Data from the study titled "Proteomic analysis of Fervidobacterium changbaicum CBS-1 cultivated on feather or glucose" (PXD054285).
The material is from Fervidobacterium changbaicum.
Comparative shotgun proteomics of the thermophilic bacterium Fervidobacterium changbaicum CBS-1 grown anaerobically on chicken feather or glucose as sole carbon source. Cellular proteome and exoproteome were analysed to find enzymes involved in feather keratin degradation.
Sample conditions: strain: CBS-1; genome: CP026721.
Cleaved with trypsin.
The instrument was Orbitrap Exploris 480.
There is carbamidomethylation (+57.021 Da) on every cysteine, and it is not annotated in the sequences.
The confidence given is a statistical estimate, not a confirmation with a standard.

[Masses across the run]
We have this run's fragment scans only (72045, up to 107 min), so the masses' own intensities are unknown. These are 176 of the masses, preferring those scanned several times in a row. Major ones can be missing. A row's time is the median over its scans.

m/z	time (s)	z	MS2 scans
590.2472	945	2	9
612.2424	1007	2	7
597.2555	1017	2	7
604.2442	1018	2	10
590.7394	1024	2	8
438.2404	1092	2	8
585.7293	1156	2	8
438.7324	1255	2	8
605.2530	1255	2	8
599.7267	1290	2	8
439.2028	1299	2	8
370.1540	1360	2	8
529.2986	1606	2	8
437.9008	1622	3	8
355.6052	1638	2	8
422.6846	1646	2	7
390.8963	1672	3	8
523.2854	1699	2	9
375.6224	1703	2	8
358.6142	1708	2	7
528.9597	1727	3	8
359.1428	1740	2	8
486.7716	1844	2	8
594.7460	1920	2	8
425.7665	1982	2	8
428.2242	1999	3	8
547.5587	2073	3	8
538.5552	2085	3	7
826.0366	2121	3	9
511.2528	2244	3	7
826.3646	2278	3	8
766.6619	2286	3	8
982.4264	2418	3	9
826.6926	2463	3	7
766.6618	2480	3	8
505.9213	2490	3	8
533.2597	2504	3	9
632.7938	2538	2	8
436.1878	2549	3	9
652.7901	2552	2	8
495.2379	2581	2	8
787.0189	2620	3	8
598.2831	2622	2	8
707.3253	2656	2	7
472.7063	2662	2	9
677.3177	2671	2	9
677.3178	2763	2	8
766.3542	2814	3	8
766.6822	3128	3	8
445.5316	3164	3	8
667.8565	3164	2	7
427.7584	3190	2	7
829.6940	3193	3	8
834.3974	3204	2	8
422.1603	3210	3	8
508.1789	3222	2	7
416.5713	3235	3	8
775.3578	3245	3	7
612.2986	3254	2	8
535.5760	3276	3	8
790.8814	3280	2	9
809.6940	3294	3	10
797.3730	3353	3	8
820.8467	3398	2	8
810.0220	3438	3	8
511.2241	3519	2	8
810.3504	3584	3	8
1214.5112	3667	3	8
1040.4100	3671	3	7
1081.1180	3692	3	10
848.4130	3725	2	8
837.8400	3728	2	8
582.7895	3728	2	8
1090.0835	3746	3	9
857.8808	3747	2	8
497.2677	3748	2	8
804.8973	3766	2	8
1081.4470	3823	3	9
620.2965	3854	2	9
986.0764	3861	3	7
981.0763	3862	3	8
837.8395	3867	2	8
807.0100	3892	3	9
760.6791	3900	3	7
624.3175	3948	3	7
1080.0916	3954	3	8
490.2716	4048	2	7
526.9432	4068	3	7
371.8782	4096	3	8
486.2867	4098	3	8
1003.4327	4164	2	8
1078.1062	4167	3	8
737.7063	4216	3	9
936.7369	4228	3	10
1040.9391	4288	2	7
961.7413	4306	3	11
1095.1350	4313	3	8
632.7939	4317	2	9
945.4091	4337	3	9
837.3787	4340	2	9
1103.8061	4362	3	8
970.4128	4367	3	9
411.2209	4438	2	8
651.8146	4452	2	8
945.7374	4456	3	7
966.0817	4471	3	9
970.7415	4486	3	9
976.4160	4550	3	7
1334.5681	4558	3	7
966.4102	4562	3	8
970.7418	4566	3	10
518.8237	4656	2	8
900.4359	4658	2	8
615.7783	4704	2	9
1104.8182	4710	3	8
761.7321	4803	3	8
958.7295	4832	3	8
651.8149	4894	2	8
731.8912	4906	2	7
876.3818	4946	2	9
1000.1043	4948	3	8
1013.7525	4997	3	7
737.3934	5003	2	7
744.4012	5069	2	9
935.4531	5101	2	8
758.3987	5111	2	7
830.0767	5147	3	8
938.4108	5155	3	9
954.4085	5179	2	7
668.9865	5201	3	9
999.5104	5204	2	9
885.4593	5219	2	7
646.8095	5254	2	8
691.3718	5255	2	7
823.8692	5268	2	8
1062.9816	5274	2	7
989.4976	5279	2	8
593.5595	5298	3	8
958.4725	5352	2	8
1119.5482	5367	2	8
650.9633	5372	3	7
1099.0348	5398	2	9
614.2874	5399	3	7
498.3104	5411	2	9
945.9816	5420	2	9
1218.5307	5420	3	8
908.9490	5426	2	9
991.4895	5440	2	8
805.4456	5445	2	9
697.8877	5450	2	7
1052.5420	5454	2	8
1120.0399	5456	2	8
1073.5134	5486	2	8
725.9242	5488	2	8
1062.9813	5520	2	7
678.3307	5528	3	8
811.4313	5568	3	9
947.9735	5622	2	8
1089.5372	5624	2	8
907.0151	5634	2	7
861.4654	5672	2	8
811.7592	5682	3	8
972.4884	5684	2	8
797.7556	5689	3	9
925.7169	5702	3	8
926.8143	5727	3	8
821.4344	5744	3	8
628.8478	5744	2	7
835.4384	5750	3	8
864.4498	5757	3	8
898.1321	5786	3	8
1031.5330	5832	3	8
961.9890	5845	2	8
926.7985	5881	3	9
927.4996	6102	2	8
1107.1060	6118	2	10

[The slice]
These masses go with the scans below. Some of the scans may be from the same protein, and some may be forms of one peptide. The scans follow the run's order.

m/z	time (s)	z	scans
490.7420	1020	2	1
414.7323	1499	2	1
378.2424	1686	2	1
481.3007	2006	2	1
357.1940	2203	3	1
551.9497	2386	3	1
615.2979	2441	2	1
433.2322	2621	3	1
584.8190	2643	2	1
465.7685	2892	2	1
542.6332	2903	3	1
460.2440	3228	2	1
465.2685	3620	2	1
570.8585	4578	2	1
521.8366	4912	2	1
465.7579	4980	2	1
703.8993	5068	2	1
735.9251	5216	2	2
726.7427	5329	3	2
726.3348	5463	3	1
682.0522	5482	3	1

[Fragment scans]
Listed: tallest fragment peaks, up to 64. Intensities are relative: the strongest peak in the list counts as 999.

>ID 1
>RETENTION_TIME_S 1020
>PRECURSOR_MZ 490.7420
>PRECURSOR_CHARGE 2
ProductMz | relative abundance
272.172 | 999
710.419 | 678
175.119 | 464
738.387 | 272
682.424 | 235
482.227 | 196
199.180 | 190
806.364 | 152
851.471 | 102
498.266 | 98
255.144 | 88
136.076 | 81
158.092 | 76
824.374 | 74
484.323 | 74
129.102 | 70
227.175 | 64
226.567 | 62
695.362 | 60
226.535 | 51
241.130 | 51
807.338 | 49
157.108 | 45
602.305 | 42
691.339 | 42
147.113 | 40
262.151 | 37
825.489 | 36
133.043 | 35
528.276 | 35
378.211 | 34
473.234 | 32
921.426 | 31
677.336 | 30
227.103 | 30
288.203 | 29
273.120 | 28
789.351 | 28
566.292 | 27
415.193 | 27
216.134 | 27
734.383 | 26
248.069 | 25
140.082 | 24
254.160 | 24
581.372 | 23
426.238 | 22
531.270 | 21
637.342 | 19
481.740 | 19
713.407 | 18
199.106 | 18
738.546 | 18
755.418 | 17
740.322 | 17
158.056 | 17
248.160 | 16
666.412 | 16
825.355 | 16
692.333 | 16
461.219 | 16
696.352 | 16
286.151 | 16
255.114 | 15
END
Peptide matches:
- REELYDR 99%
Assignments: immonium Y 136.076, y1-H2O 157.108, y1-NH3 158.092, y1 175.119, y2-NH3 273.120, b2 286.151, b3 415.193, precursor-H2O++ 481.740, precursor-NH3++ 482.227, b4 528.276, y4 566.292, b5 691.339, b6 806.364, y6 824.374

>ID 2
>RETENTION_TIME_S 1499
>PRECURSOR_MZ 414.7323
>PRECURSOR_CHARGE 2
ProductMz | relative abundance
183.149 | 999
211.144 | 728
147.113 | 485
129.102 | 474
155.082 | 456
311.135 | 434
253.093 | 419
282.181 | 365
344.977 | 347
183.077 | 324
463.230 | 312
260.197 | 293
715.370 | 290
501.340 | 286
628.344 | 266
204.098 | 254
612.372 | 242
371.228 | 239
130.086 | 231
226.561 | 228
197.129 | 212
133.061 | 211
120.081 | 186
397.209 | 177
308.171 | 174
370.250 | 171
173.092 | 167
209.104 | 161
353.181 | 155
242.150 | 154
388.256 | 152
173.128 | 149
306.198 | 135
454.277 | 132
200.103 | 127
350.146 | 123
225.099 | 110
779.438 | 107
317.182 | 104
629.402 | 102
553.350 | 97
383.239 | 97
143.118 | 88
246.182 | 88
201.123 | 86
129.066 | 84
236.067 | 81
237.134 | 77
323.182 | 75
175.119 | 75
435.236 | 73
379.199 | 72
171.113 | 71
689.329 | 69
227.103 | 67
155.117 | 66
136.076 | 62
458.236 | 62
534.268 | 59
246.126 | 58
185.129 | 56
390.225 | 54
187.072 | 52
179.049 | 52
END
Peptide matches: not identified

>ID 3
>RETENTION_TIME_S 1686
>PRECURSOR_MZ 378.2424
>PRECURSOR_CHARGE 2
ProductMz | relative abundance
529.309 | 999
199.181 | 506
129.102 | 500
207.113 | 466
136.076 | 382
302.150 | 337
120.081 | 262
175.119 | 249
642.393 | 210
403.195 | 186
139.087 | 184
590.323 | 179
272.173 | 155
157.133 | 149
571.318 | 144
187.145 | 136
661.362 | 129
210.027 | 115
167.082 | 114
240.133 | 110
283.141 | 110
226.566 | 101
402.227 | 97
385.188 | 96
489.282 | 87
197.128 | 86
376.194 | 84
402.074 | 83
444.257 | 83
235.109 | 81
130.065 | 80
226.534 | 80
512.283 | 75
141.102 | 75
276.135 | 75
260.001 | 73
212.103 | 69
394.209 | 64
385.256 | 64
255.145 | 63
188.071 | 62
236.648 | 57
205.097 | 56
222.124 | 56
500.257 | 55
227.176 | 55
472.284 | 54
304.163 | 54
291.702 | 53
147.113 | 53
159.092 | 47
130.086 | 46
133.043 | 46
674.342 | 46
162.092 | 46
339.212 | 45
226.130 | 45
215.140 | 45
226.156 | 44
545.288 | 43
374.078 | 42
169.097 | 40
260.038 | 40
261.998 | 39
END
Peptide matches:
- IIGPVTR 85%
Assignments: y1 175.119, a2 199.181, b2 227.176, y4++ 236.648, y4 472.284, y5-NH3 512.283, y5 529.309, y6 642.393

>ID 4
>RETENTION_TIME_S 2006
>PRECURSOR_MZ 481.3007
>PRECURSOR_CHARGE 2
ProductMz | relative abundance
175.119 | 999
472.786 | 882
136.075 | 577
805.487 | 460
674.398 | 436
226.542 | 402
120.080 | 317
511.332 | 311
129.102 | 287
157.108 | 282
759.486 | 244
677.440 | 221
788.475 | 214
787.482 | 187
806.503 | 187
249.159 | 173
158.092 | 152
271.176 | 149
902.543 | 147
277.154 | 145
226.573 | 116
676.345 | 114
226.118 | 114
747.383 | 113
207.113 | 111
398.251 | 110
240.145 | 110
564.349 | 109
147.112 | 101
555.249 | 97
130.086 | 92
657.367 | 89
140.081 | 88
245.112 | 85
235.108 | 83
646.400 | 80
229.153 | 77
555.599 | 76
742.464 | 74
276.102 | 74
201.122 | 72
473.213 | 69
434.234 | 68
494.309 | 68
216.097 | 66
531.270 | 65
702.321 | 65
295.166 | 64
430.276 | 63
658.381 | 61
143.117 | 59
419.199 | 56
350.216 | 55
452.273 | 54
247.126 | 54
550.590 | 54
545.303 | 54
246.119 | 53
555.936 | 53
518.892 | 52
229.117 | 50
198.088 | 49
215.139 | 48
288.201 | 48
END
Peptide matches:
- RQIIYLR 99%
Assignments: immonium Y 136.075, y1-H2O 157.108, y1-NH3 158.092, y1 175.119, IY-CO internal 249.159, y2-NH3 271.176, IY internal 277.154, y2 288.201, b3 398.251, y3-NH3 434.234, precursor-NH3++ 472.786, b4-NH3 494.309, b4 511.332, y4 564.349, a5 646.400, b5-NH3 657.367, b5 674.398, y5 677.440, a6 759.486, b6 787.482, y6-NH3 788.475, y6 805.487

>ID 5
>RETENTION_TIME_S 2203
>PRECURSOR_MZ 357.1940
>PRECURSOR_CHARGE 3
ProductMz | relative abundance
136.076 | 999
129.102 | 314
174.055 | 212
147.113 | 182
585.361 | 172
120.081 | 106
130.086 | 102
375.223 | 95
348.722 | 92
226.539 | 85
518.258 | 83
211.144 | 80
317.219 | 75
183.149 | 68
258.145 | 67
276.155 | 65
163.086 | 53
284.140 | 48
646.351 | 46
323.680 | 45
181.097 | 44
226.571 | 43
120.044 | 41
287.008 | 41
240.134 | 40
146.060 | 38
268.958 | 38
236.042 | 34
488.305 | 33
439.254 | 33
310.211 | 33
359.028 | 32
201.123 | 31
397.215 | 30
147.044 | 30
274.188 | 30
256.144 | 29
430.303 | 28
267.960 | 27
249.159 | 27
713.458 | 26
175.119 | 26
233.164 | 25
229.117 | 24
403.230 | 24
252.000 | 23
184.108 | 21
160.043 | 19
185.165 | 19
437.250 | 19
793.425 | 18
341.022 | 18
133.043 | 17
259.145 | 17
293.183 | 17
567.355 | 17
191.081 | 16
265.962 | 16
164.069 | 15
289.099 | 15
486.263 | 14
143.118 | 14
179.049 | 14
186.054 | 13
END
Peptide matches:
- YLFKDEVR 99%
Assignments: immonium F 120.081, immonium Y 136.076, y1 175.119, a2 249.159, b2-H2O 259.145, y2 274.188, y5++ 323.680, y6++ 397.215, y3 403.230, y4 518.258, y5 646.351, y6 793.425

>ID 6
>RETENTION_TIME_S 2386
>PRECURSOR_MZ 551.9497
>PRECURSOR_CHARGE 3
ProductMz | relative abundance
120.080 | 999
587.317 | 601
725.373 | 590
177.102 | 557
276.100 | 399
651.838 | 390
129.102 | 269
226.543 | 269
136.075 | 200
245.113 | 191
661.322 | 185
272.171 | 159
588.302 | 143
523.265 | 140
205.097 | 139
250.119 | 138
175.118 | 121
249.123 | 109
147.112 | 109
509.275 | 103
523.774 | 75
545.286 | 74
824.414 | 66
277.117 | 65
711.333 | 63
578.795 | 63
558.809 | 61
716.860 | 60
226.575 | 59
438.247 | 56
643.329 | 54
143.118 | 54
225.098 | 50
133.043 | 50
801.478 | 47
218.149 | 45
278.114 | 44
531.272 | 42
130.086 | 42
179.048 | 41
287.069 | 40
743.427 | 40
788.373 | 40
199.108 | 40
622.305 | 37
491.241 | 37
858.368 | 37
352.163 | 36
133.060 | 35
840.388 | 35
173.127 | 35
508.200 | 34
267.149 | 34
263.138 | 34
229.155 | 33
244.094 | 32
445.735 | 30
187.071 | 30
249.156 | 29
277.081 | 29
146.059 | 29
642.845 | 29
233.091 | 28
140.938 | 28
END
Peptide matches:
- GFFEGVSRDENIRK 90%
Assignments: immonium F 120.080, y1-H2O 129.102, y1-NH3 130.086, y1 147.112, a2 177.102, EG internal 187.071, b2 205.097, EN internal 244.094, FE-CO internal 249.123, FE internal 277.117, b3 352.163, y8++ 509.275, y9++ 558.809, y10++ 587.317, y11-NH3++ 643.329, y11++ 651.838, y12-NH3++ 716.860, y12++ 725.373

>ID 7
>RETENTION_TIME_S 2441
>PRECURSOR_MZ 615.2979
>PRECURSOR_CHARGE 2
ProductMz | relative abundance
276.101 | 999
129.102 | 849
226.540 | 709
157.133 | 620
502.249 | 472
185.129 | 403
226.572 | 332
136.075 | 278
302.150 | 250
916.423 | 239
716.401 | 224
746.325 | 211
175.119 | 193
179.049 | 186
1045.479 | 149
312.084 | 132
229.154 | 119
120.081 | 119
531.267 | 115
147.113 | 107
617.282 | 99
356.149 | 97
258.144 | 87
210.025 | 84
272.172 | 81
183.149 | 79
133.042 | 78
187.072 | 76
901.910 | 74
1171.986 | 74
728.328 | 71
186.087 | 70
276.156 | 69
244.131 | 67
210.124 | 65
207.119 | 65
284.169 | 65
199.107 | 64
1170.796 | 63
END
Peptide matches:
- ALEGIEDPEEK 99%
Assignments: y1-H2O 129.102, y1 147.113, a2 157.133, b2 185.129, y2-H2O 258.144, y2 276.156, PEE internal 356.149, y4 502.249, y5 617.282, y6 746.325, y8 916.423, y9 1045.479

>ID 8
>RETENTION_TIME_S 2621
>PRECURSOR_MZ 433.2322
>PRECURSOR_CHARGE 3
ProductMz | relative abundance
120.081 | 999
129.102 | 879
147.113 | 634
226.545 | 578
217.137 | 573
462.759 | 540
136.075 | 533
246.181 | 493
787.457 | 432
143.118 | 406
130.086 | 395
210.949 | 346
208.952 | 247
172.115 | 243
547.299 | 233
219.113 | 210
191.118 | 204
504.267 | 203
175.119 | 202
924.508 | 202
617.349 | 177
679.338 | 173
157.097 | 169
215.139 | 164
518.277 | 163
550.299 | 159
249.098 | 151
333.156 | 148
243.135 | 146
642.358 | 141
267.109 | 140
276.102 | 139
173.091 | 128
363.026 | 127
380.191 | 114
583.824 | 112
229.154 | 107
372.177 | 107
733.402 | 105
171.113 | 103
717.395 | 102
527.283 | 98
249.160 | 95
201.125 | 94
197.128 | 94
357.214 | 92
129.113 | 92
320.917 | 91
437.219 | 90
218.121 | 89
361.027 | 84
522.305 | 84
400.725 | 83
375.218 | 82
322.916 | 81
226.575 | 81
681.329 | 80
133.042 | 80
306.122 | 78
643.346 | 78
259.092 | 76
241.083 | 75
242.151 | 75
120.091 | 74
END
Peptide matches:
- MIEHGLIEEVK 99%
Assignments: y1-H2O 129.102, y1-NH3 130.086, y1 147.113, a2 217.137, y2-NH3 229.154, y2 246.181, y3-H2O 357.214, IEE internal 372.177, y3 375.218, IEH internal 380.191, y8++ 462.759, y4 504.267, y9-H2O++ 518.277, y9++ 527.283, y10++ 583.824, y5 617.349, b6 681.329, y7 787.457, y8 924.508

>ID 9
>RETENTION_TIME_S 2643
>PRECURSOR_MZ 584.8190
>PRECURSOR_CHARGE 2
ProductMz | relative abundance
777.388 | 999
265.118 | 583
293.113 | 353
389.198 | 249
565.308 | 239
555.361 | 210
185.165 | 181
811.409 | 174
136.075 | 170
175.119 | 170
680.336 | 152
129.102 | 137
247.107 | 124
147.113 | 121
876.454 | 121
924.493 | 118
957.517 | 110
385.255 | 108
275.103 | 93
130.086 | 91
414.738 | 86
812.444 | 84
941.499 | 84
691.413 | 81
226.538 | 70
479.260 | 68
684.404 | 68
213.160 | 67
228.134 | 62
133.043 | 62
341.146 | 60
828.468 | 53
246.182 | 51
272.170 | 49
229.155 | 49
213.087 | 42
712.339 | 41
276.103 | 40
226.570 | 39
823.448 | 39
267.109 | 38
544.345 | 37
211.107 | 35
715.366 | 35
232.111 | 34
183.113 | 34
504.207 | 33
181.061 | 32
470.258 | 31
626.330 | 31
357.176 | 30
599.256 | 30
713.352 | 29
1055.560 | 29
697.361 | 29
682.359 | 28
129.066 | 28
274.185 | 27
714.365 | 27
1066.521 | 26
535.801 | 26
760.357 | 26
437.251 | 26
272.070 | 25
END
Peptide matches:
- LNEQEPGILR 90%
Assignments: y1 175.119, b2-NH3 211.107, b2 228.134, b3 357.176, y5 555.361, y6 684.404, y8 941.499

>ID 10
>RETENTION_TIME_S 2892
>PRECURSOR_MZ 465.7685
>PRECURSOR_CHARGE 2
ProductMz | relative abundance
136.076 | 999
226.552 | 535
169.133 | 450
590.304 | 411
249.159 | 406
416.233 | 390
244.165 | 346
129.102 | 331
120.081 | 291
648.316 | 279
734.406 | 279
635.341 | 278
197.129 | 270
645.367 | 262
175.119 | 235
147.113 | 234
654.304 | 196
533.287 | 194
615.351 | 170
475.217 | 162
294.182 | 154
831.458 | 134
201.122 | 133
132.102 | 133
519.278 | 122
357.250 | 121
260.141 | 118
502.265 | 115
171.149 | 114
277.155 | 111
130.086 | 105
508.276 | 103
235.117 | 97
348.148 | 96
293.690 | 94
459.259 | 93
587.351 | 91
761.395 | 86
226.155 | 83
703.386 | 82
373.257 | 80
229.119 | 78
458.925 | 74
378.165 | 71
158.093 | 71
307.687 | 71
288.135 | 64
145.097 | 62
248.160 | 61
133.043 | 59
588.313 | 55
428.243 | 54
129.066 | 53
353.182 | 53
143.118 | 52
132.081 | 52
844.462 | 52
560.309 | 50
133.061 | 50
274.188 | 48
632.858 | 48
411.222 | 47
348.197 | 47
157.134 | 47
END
Peptide matches:
- VPVYDLPK 99%
Assignments: y1-H2O 129.102, y1-NH3 130.086, immonium Y 136.076, y1 147.113, a2 169.133, b2 197.129, y2-H2O 226.155, y2 244.165, y3 357.250, VYD internal 378.165, y7++ 416.233, b4 459.259, PVYD internal 475.217, y5 635.341, y6 734.406, y7 831.458

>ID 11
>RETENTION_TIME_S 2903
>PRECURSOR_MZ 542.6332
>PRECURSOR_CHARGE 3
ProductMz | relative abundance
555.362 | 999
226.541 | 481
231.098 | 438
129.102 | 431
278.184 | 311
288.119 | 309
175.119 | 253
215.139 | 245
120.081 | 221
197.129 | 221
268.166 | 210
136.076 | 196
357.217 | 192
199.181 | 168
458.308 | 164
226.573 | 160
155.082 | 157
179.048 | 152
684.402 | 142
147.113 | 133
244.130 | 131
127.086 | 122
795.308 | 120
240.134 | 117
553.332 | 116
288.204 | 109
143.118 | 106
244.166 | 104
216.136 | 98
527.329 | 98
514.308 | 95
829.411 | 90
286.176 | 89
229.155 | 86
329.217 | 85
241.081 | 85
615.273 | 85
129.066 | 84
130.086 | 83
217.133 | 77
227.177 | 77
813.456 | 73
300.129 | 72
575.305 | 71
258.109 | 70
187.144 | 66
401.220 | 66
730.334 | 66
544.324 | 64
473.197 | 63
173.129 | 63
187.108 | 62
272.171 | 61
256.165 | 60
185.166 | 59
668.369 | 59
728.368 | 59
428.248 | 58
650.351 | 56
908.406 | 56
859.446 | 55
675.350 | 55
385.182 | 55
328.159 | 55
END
Against scan 9, the neutral mass is about 457.25 Da heavier. Shared peaks include that scan's y1, y5 and y6.
Peptide matches:
- ELSKLNEQEPGILR 90%
Assignments: y1 175.119, a2 215.139, PGI internal 268.166, y5++ 278.184, b5++ 286.176, y2 288.204, LSK internal 329.217, y4 458.308, b5-H2O 553.332, y5 555.362, y6 684.402

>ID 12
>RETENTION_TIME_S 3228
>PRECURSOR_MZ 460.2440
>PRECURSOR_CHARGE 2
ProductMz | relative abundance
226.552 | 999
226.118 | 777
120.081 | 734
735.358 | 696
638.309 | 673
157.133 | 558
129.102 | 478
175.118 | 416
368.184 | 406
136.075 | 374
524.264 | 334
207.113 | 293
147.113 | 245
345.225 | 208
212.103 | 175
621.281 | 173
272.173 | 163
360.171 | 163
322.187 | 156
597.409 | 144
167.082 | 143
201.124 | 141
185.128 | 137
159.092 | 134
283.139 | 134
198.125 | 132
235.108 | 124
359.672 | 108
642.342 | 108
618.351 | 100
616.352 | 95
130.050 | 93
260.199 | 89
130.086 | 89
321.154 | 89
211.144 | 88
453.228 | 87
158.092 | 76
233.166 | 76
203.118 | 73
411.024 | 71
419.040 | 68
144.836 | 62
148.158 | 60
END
Peptide matches:
- ALPNAMFR 99%
Assignments: immonium F 120.081, a2 157.133, y1-NH3 158.092, y1 175.118, b2 185.128, LP internal 211.144, PN internal 212.103, PNA internal 283.139, y2 322.187, y6-NH3++ 359.672, y6++ 368.184, y3 453.228, y4 524.264, y5-NH3 621.281, y5 638.309, y6 735.358

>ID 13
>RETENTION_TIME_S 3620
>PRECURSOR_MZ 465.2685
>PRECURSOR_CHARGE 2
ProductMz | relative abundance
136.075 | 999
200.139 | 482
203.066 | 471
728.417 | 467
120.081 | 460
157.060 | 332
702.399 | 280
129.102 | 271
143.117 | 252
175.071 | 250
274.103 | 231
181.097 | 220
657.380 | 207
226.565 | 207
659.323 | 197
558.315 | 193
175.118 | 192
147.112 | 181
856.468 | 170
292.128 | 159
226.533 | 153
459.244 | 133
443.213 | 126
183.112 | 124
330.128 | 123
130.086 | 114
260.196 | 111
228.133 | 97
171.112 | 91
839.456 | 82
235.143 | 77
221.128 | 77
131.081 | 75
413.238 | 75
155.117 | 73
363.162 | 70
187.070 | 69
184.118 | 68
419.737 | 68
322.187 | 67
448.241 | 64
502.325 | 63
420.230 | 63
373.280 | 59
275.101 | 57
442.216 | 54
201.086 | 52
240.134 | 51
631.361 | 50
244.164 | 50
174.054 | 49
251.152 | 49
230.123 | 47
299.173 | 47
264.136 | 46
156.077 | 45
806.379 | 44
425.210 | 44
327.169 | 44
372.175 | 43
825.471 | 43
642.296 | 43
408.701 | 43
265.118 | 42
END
Peptide matches:
- NLAEELIK 99%
Assignments: y1-H2O 129.102, y1-NH3 130.086, y1 147.112, a2 200.139, b2 228.133, y2 260.196, b3 299.173, y3 373.280, y4 502.325, y5 631.361, y6 702.399

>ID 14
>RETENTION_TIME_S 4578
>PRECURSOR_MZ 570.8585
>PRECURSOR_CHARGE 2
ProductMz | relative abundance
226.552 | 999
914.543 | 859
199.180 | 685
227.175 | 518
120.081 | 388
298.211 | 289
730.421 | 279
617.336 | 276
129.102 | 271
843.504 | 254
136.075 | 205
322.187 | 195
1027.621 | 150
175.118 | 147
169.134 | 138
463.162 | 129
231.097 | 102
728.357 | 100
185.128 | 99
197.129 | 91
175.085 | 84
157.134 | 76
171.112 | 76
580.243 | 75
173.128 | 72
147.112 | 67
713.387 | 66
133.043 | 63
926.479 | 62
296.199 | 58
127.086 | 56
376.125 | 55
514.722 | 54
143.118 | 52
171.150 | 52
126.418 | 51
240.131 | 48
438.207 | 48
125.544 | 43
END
Peptide matches:
- ILALLNSIQR 98%
Assignments: LA-CO internal 157.134, y1 175.118, LA internal 185.128, a2 199.180, b2 227.175, b3 298.211, y5 617.336, y6-NH3 713.387, y6 730.421, y7 843.504, y8 914.543, y9 1027.621

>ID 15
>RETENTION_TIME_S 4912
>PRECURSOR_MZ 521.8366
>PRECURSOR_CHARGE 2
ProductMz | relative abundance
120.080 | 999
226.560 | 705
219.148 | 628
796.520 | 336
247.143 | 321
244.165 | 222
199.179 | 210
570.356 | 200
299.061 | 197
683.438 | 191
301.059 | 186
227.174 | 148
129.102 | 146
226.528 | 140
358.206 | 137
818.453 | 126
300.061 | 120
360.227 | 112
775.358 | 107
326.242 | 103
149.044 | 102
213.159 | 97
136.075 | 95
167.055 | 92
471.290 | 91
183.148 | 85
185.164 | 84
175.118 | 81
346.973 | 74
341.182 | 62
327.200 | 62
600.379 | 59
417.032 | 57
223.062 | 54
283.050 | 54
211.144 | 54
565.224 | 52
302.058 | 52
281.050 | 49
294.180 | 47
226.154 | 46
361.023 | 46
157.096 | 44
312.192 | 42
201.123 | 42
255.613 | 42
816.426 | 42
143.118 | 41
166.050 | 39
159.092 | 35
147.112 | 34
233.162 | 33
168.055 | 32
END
Peptide matches:
- FVLIVLNPK 99%
Assignments: immonium F 120.080, y1-H2O 129.102, y1 147.112, VL-CO internal 185.164, LI-CO internal 199.179, VL internal 213.159, a2 219.148, y2-H2O 226.154, LI internal 227.174, y2 244.165, b2 247.143, VLI internal 326.242, VLN internal 327.200, y3-NH3 341.182, y3 358.206, b3 360.227, y4 471.290, y5 570.356, y6 683.438, y7 796.520

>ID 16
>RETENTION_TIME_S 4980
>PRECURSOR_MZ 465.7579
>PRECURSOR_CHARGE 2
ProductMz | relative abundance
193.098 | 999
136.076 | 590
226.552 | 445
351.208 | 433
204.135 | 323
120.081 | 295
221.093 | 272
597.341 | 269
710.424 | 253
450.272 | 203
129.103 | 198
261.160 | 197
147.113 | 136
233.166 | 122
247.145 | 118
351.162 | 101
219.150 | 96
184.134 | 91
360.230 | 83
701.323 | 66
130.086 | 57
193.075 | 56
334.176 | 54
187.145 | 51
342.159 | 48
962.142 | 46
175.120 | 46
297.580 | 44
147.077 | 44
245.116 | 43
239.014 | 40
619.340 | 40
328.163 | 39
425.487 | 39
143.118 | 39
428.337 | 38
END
Peptide matches:
- GYLFVFGK 99%
Assignments: immonium F 120.081, y1-H2O 129.103, y1-NH3 130.086, immonium Y 136.076, y1 147.113, a2 193.098, y2 204.135, FV-CO internal 219.150, b2 221.093, LF-CO internal 233.166, FV internal 247.145, LF internal 261.160, b3 334.176, y3 351.208, LFV internal 360.230, y4 450.272, y5 597.341, y6 710.424

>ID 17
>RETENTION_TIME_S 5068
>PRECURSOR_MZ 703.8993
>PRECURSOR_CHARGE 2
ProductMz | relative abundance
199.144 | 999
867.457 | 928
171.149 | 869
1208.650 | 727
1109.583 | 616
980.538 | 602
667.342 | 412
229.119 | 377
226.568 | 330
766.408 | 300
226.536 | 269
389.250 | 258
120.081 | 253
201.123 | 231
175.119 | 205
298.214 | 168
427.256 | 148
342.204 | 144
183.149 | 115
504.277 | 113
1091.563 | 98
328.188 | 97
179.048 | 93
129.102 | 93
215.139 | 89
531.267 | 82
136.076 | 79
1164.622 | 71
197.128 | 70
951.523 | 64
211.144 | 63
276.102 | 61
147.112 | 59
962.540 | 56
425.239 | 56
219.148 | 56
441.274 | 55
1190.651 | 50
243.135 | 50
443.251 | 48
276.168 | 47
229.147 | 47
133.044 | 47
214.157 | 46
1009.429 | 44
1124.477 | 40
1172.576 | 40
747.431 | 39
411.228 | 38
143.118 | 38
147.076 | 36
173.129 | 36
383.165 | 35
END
Peptide matches:
- VVVELTVYDLTR 99%
Assignments: immonium Y 136.076, a2 171.149, TV-CO internal 173.129, y1 175.119, LT-H2O internal 197.128, b2 199.144, TV internal 201.123, LT internal 215.139, VE internal 229.119, EL internal 243.135, y2 276.168, b3 298.214, VVE internal 328.188, VEL internal 342.204, y3 389.250, b4 427.256, VVEL internal 441.274, VELT internal 443.251, y4 504.277, y5 667.342, y6 766.408, y7 867.457, y8 980.538, y9-H2O 1091.563, y9 1109.583, y10-H2O 1190.651, y10 1208.650

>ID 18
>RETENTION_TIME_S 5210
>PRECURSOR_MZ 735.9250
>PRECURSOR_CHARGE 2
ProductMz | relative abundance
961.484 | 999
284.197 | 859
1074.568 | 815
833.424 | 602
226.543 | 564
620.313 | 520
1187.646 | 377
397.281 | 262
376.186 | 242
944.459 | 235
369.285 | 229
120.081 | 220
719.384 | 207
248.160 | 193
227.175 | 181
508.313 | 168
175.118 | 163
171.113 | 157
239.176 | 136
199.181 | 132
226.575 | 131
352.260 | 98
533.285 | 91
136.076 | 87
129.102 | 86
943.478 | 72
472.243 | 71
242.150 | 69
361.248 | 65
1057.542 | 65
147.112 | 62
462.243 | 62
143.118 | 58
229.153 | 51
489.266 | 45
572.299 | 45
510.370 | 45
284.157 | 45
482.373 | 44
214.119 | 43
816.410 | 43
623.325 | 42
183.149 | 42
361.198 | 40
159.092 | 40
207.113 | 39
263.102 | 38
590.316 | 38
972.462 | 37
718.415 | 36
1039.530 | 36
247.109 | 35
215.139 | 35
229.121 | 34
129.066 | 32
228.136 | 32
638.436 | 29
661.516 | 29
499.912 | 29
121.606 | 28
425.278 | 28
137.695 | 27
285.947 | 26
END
Peptide matches:
- IGILLQNVSATWR 99%
Assignments: a2 143.118, immonium W 159.092, b2 171.113, y1 175.118, IL-CO internal 199.181, NV internal 214.119, IL internal 227.175, LQ internal 242.150, b3 284.197, y2 361.198, a4 369.285, b4 397.281, y3 462.243, y8-H2O++ 472.243, a5 482.373, b5 510.370, y4 533.285, y5 620.313, y6 719.384, y7 833.424, y8-H2O 943.478, y8-NH3 944.459, y8 961.484, y9-NH3 1057.542, y9 1074.568, y10 1187.646

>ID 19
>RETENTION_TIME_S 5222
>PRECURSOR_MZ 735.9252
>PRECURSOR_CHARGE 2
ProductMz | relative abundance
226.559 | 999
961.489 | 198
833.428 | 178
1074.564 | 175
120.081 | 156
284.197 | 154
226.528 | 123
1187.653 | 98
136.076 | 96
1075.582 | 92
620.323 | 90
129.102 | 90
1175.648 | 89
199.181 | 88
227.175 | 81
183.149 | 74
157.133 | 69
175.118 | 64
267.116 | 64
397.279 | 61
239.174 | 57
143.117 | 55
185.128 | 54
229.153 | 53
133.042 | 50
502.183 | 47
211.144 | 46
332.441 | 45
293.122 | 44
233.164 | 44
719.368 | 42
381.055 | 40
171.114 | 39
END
The same precursor as scan 18 and at about the same time. The peaks in common include scan 18's b3, b4, y1, y5, y7, y8, y9 and y10.
Peptide matches:
- IGILLQNVSATWR 99%
Assignments: a2 143.117, b2 171.114, y1 175.118, b3 284.197, b4 397.279, y5 620.323, y7 833.428, y8 961.489, y9 1074.564, y10 1187.653

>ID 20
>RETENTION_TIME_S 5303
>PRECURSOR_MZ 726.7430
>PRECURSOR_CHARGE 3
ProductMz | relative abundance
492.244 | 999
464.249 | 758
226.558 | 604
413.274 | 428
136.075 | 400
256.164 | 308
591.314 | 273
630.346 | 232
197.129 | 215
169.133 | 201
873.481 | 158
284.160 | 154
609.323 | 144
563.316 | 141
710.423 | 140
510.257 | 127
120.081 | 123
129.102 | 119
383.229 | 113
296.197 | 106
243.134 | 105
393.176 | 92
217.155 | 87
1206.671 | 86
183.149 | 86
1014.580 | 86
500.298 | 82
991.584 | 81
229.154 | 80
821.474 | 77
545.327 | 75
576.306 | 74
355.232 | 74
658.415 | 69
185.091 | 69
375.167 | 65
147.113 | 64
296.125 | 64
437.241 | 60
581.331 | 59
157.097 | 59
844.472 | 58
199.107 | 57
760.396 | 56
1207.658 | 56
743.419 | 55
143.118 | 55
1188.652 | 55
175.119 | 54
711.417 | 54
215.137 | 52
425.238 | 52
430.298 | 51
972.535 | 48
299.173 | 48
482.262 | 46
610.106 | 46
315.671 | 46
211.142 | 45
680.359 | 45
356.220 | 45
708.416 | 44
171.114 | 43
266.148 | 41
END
Peptide matches:
- NSGKIPIYVGGTGLYIDALVK 99%
Assignments: y1-H2O 129.102, immonium Y 136.075, y1 147.113, y2-NH3 229.154, b6++ 299.173, y4-NH3 413.274, y4 430.298, b8++ 437.241, y5 545.327, y6 658.415, b7 710.423, y7 821.474, b8 873.481, b9 972.535, y9 991.584, y12-H2O 1188.652, y12 1206.671

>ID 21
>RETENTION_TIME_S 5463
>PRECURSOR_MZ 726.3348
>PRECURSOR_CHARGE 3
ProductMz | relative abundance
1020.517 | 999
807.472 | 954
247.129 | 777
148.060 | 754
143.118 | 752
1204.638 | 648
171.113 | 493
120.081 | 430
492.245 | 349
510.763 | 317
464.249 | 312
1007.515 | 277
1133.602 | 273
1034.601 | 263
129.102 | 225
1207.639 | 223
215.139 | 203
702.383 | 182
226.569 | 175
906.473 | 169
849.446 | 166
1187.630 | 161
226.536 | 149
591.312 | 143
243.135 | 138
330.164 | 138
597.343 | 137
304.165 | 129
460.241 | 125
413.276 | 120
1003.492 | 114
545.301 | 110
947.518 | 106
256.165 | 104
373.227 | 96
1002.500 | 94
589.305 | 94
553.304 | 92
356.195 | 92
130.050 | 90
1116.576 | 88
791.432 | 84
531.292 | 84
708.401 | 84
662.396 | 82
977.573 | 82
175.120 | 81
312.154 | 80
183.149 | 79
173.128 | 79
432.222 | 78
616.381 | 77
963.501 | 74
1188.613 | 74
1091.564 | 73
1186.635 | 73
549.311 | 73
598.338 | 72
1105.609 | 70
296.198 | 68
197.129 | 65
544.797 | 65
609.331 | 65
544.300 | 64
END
Peptide matches: none found

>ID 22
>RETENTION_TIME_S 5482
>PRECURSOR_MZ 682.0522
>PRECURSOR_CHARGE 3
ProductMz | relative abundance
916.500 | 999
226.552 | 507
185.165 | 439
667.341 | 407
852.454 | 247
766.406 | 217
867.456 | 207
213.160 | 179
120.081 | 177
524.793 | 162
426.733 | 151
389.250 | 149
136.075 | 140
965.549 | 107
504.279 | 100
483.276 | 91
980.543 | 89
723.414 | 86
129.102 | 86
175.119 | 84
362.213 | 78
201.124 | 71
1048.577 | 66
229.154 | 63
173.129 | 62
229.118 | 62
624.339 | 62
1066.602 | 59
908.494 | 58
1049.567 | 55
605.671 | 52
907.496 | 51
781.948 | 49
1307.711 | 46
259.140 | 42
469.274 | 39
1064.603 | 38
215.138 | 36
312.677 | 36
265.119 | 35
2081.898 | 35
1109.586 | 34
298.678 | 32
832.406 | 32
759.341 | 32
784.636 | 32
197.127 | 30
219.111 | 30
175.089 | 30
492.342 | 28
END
Relative to scan 17, the neutral mass is about 637.35 Da heavier. Recurring here: scan 17's y1, y3, y4, y5, y6, y7, y8 and y9. Shifted by that mass: scan 17's b4 to 1064.603 (b10 here).
Peptide matches:
- LVPGDRVVVELTVYDLTR 99%
Assignments: immonium Y 136.075, TV-CO internal 173.129, y1 175.119, a2 185.165, VP internal 197.127, TV internal 201.124, b2 213.160, LT internal 215.138, VE internal 229.118, y2-NH3 259.140, y3 389.250, y4 504.279, y5 667.341, y6 766.406, y13++ 781.948, y7 867.456, y16-H2O++ 907.496, y16++ 916.500, y8 980.543, b10 1064.603, y9 1109.586, y11 1307.711

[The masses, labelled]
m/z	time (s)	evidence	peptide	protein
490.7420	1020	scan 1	REELYDR	miaA
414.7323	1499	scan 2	not assigned	-
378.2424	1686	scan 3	IIGPVTR	guaA
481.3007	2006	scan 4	RQIIYLR	miaA
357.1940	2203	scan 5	YLFKDEVR	guaA
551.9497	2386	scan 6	GFFEGVSRDENIRK	miaA
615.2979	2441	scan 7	ALEGIEDPEEK	guaA
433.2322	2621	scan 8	MIEHGLIEEVK	miaA
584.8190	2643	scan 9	LNEQEPGILR	miaA
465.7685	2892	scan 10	VPVYDLPK	Cupin domain-containing protein (A0ABX5QT52)
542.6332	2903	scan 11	ELSKLNEQEPGILR	miaA
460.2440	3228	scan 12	ALPNAMFR	infA
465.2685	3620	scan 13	NLAEELIK	guaA
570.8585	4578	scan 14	ILALLNSIQR	MarR family transcriptional regulator (A0ABX5QPW0)
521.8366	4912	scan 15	FVLIVLNPK	miaA
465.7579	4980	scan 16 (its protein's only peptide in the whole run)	GYLFVFGK	Pyrrolo-quinoline quinone repeat domain-containing protein (A0AAE5XCI5) (rests on one peptide)
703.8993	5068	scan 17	VVVELTVYDLTR	infA
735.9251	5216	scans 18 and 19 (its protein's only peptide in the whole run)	IGILLQNVSATWR	Probable membrane transporter protein (A0ABX5QQ30) (rests on one peptide)
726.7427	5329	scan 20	NSGKIPIYVGGTGLYIDALVK	miaA
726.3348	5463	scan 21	not assigned	-
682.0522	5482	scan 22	LVPGDRVVVELTVYDLTR	infA

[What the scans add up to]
- Scans 1, 4, 6, 8, 9, 11, 15 and 20: 8 peptides of tRNA dimethylallyltransferase (miaA, A0ABX5QUL1). These scans cover residues 90-138, 187-202, 210-220 and 268-274 of its 302 residues.
- Scans 3, 5, 7 and 13: 4 peptides of GMP synthase [glutamine-hydrolyzing] (guaA, A0AAE5XC34). These scans cover residues 200-207, 283-293, 368-375 and 402-408 of its 515 residues.
- Scans 12, 17 and 22: 3 peptides of Translation initiation factor IF-1 (infA, A0ABX5QV62). These scans cover residues 17-24 and 48-65 of its 87 residues.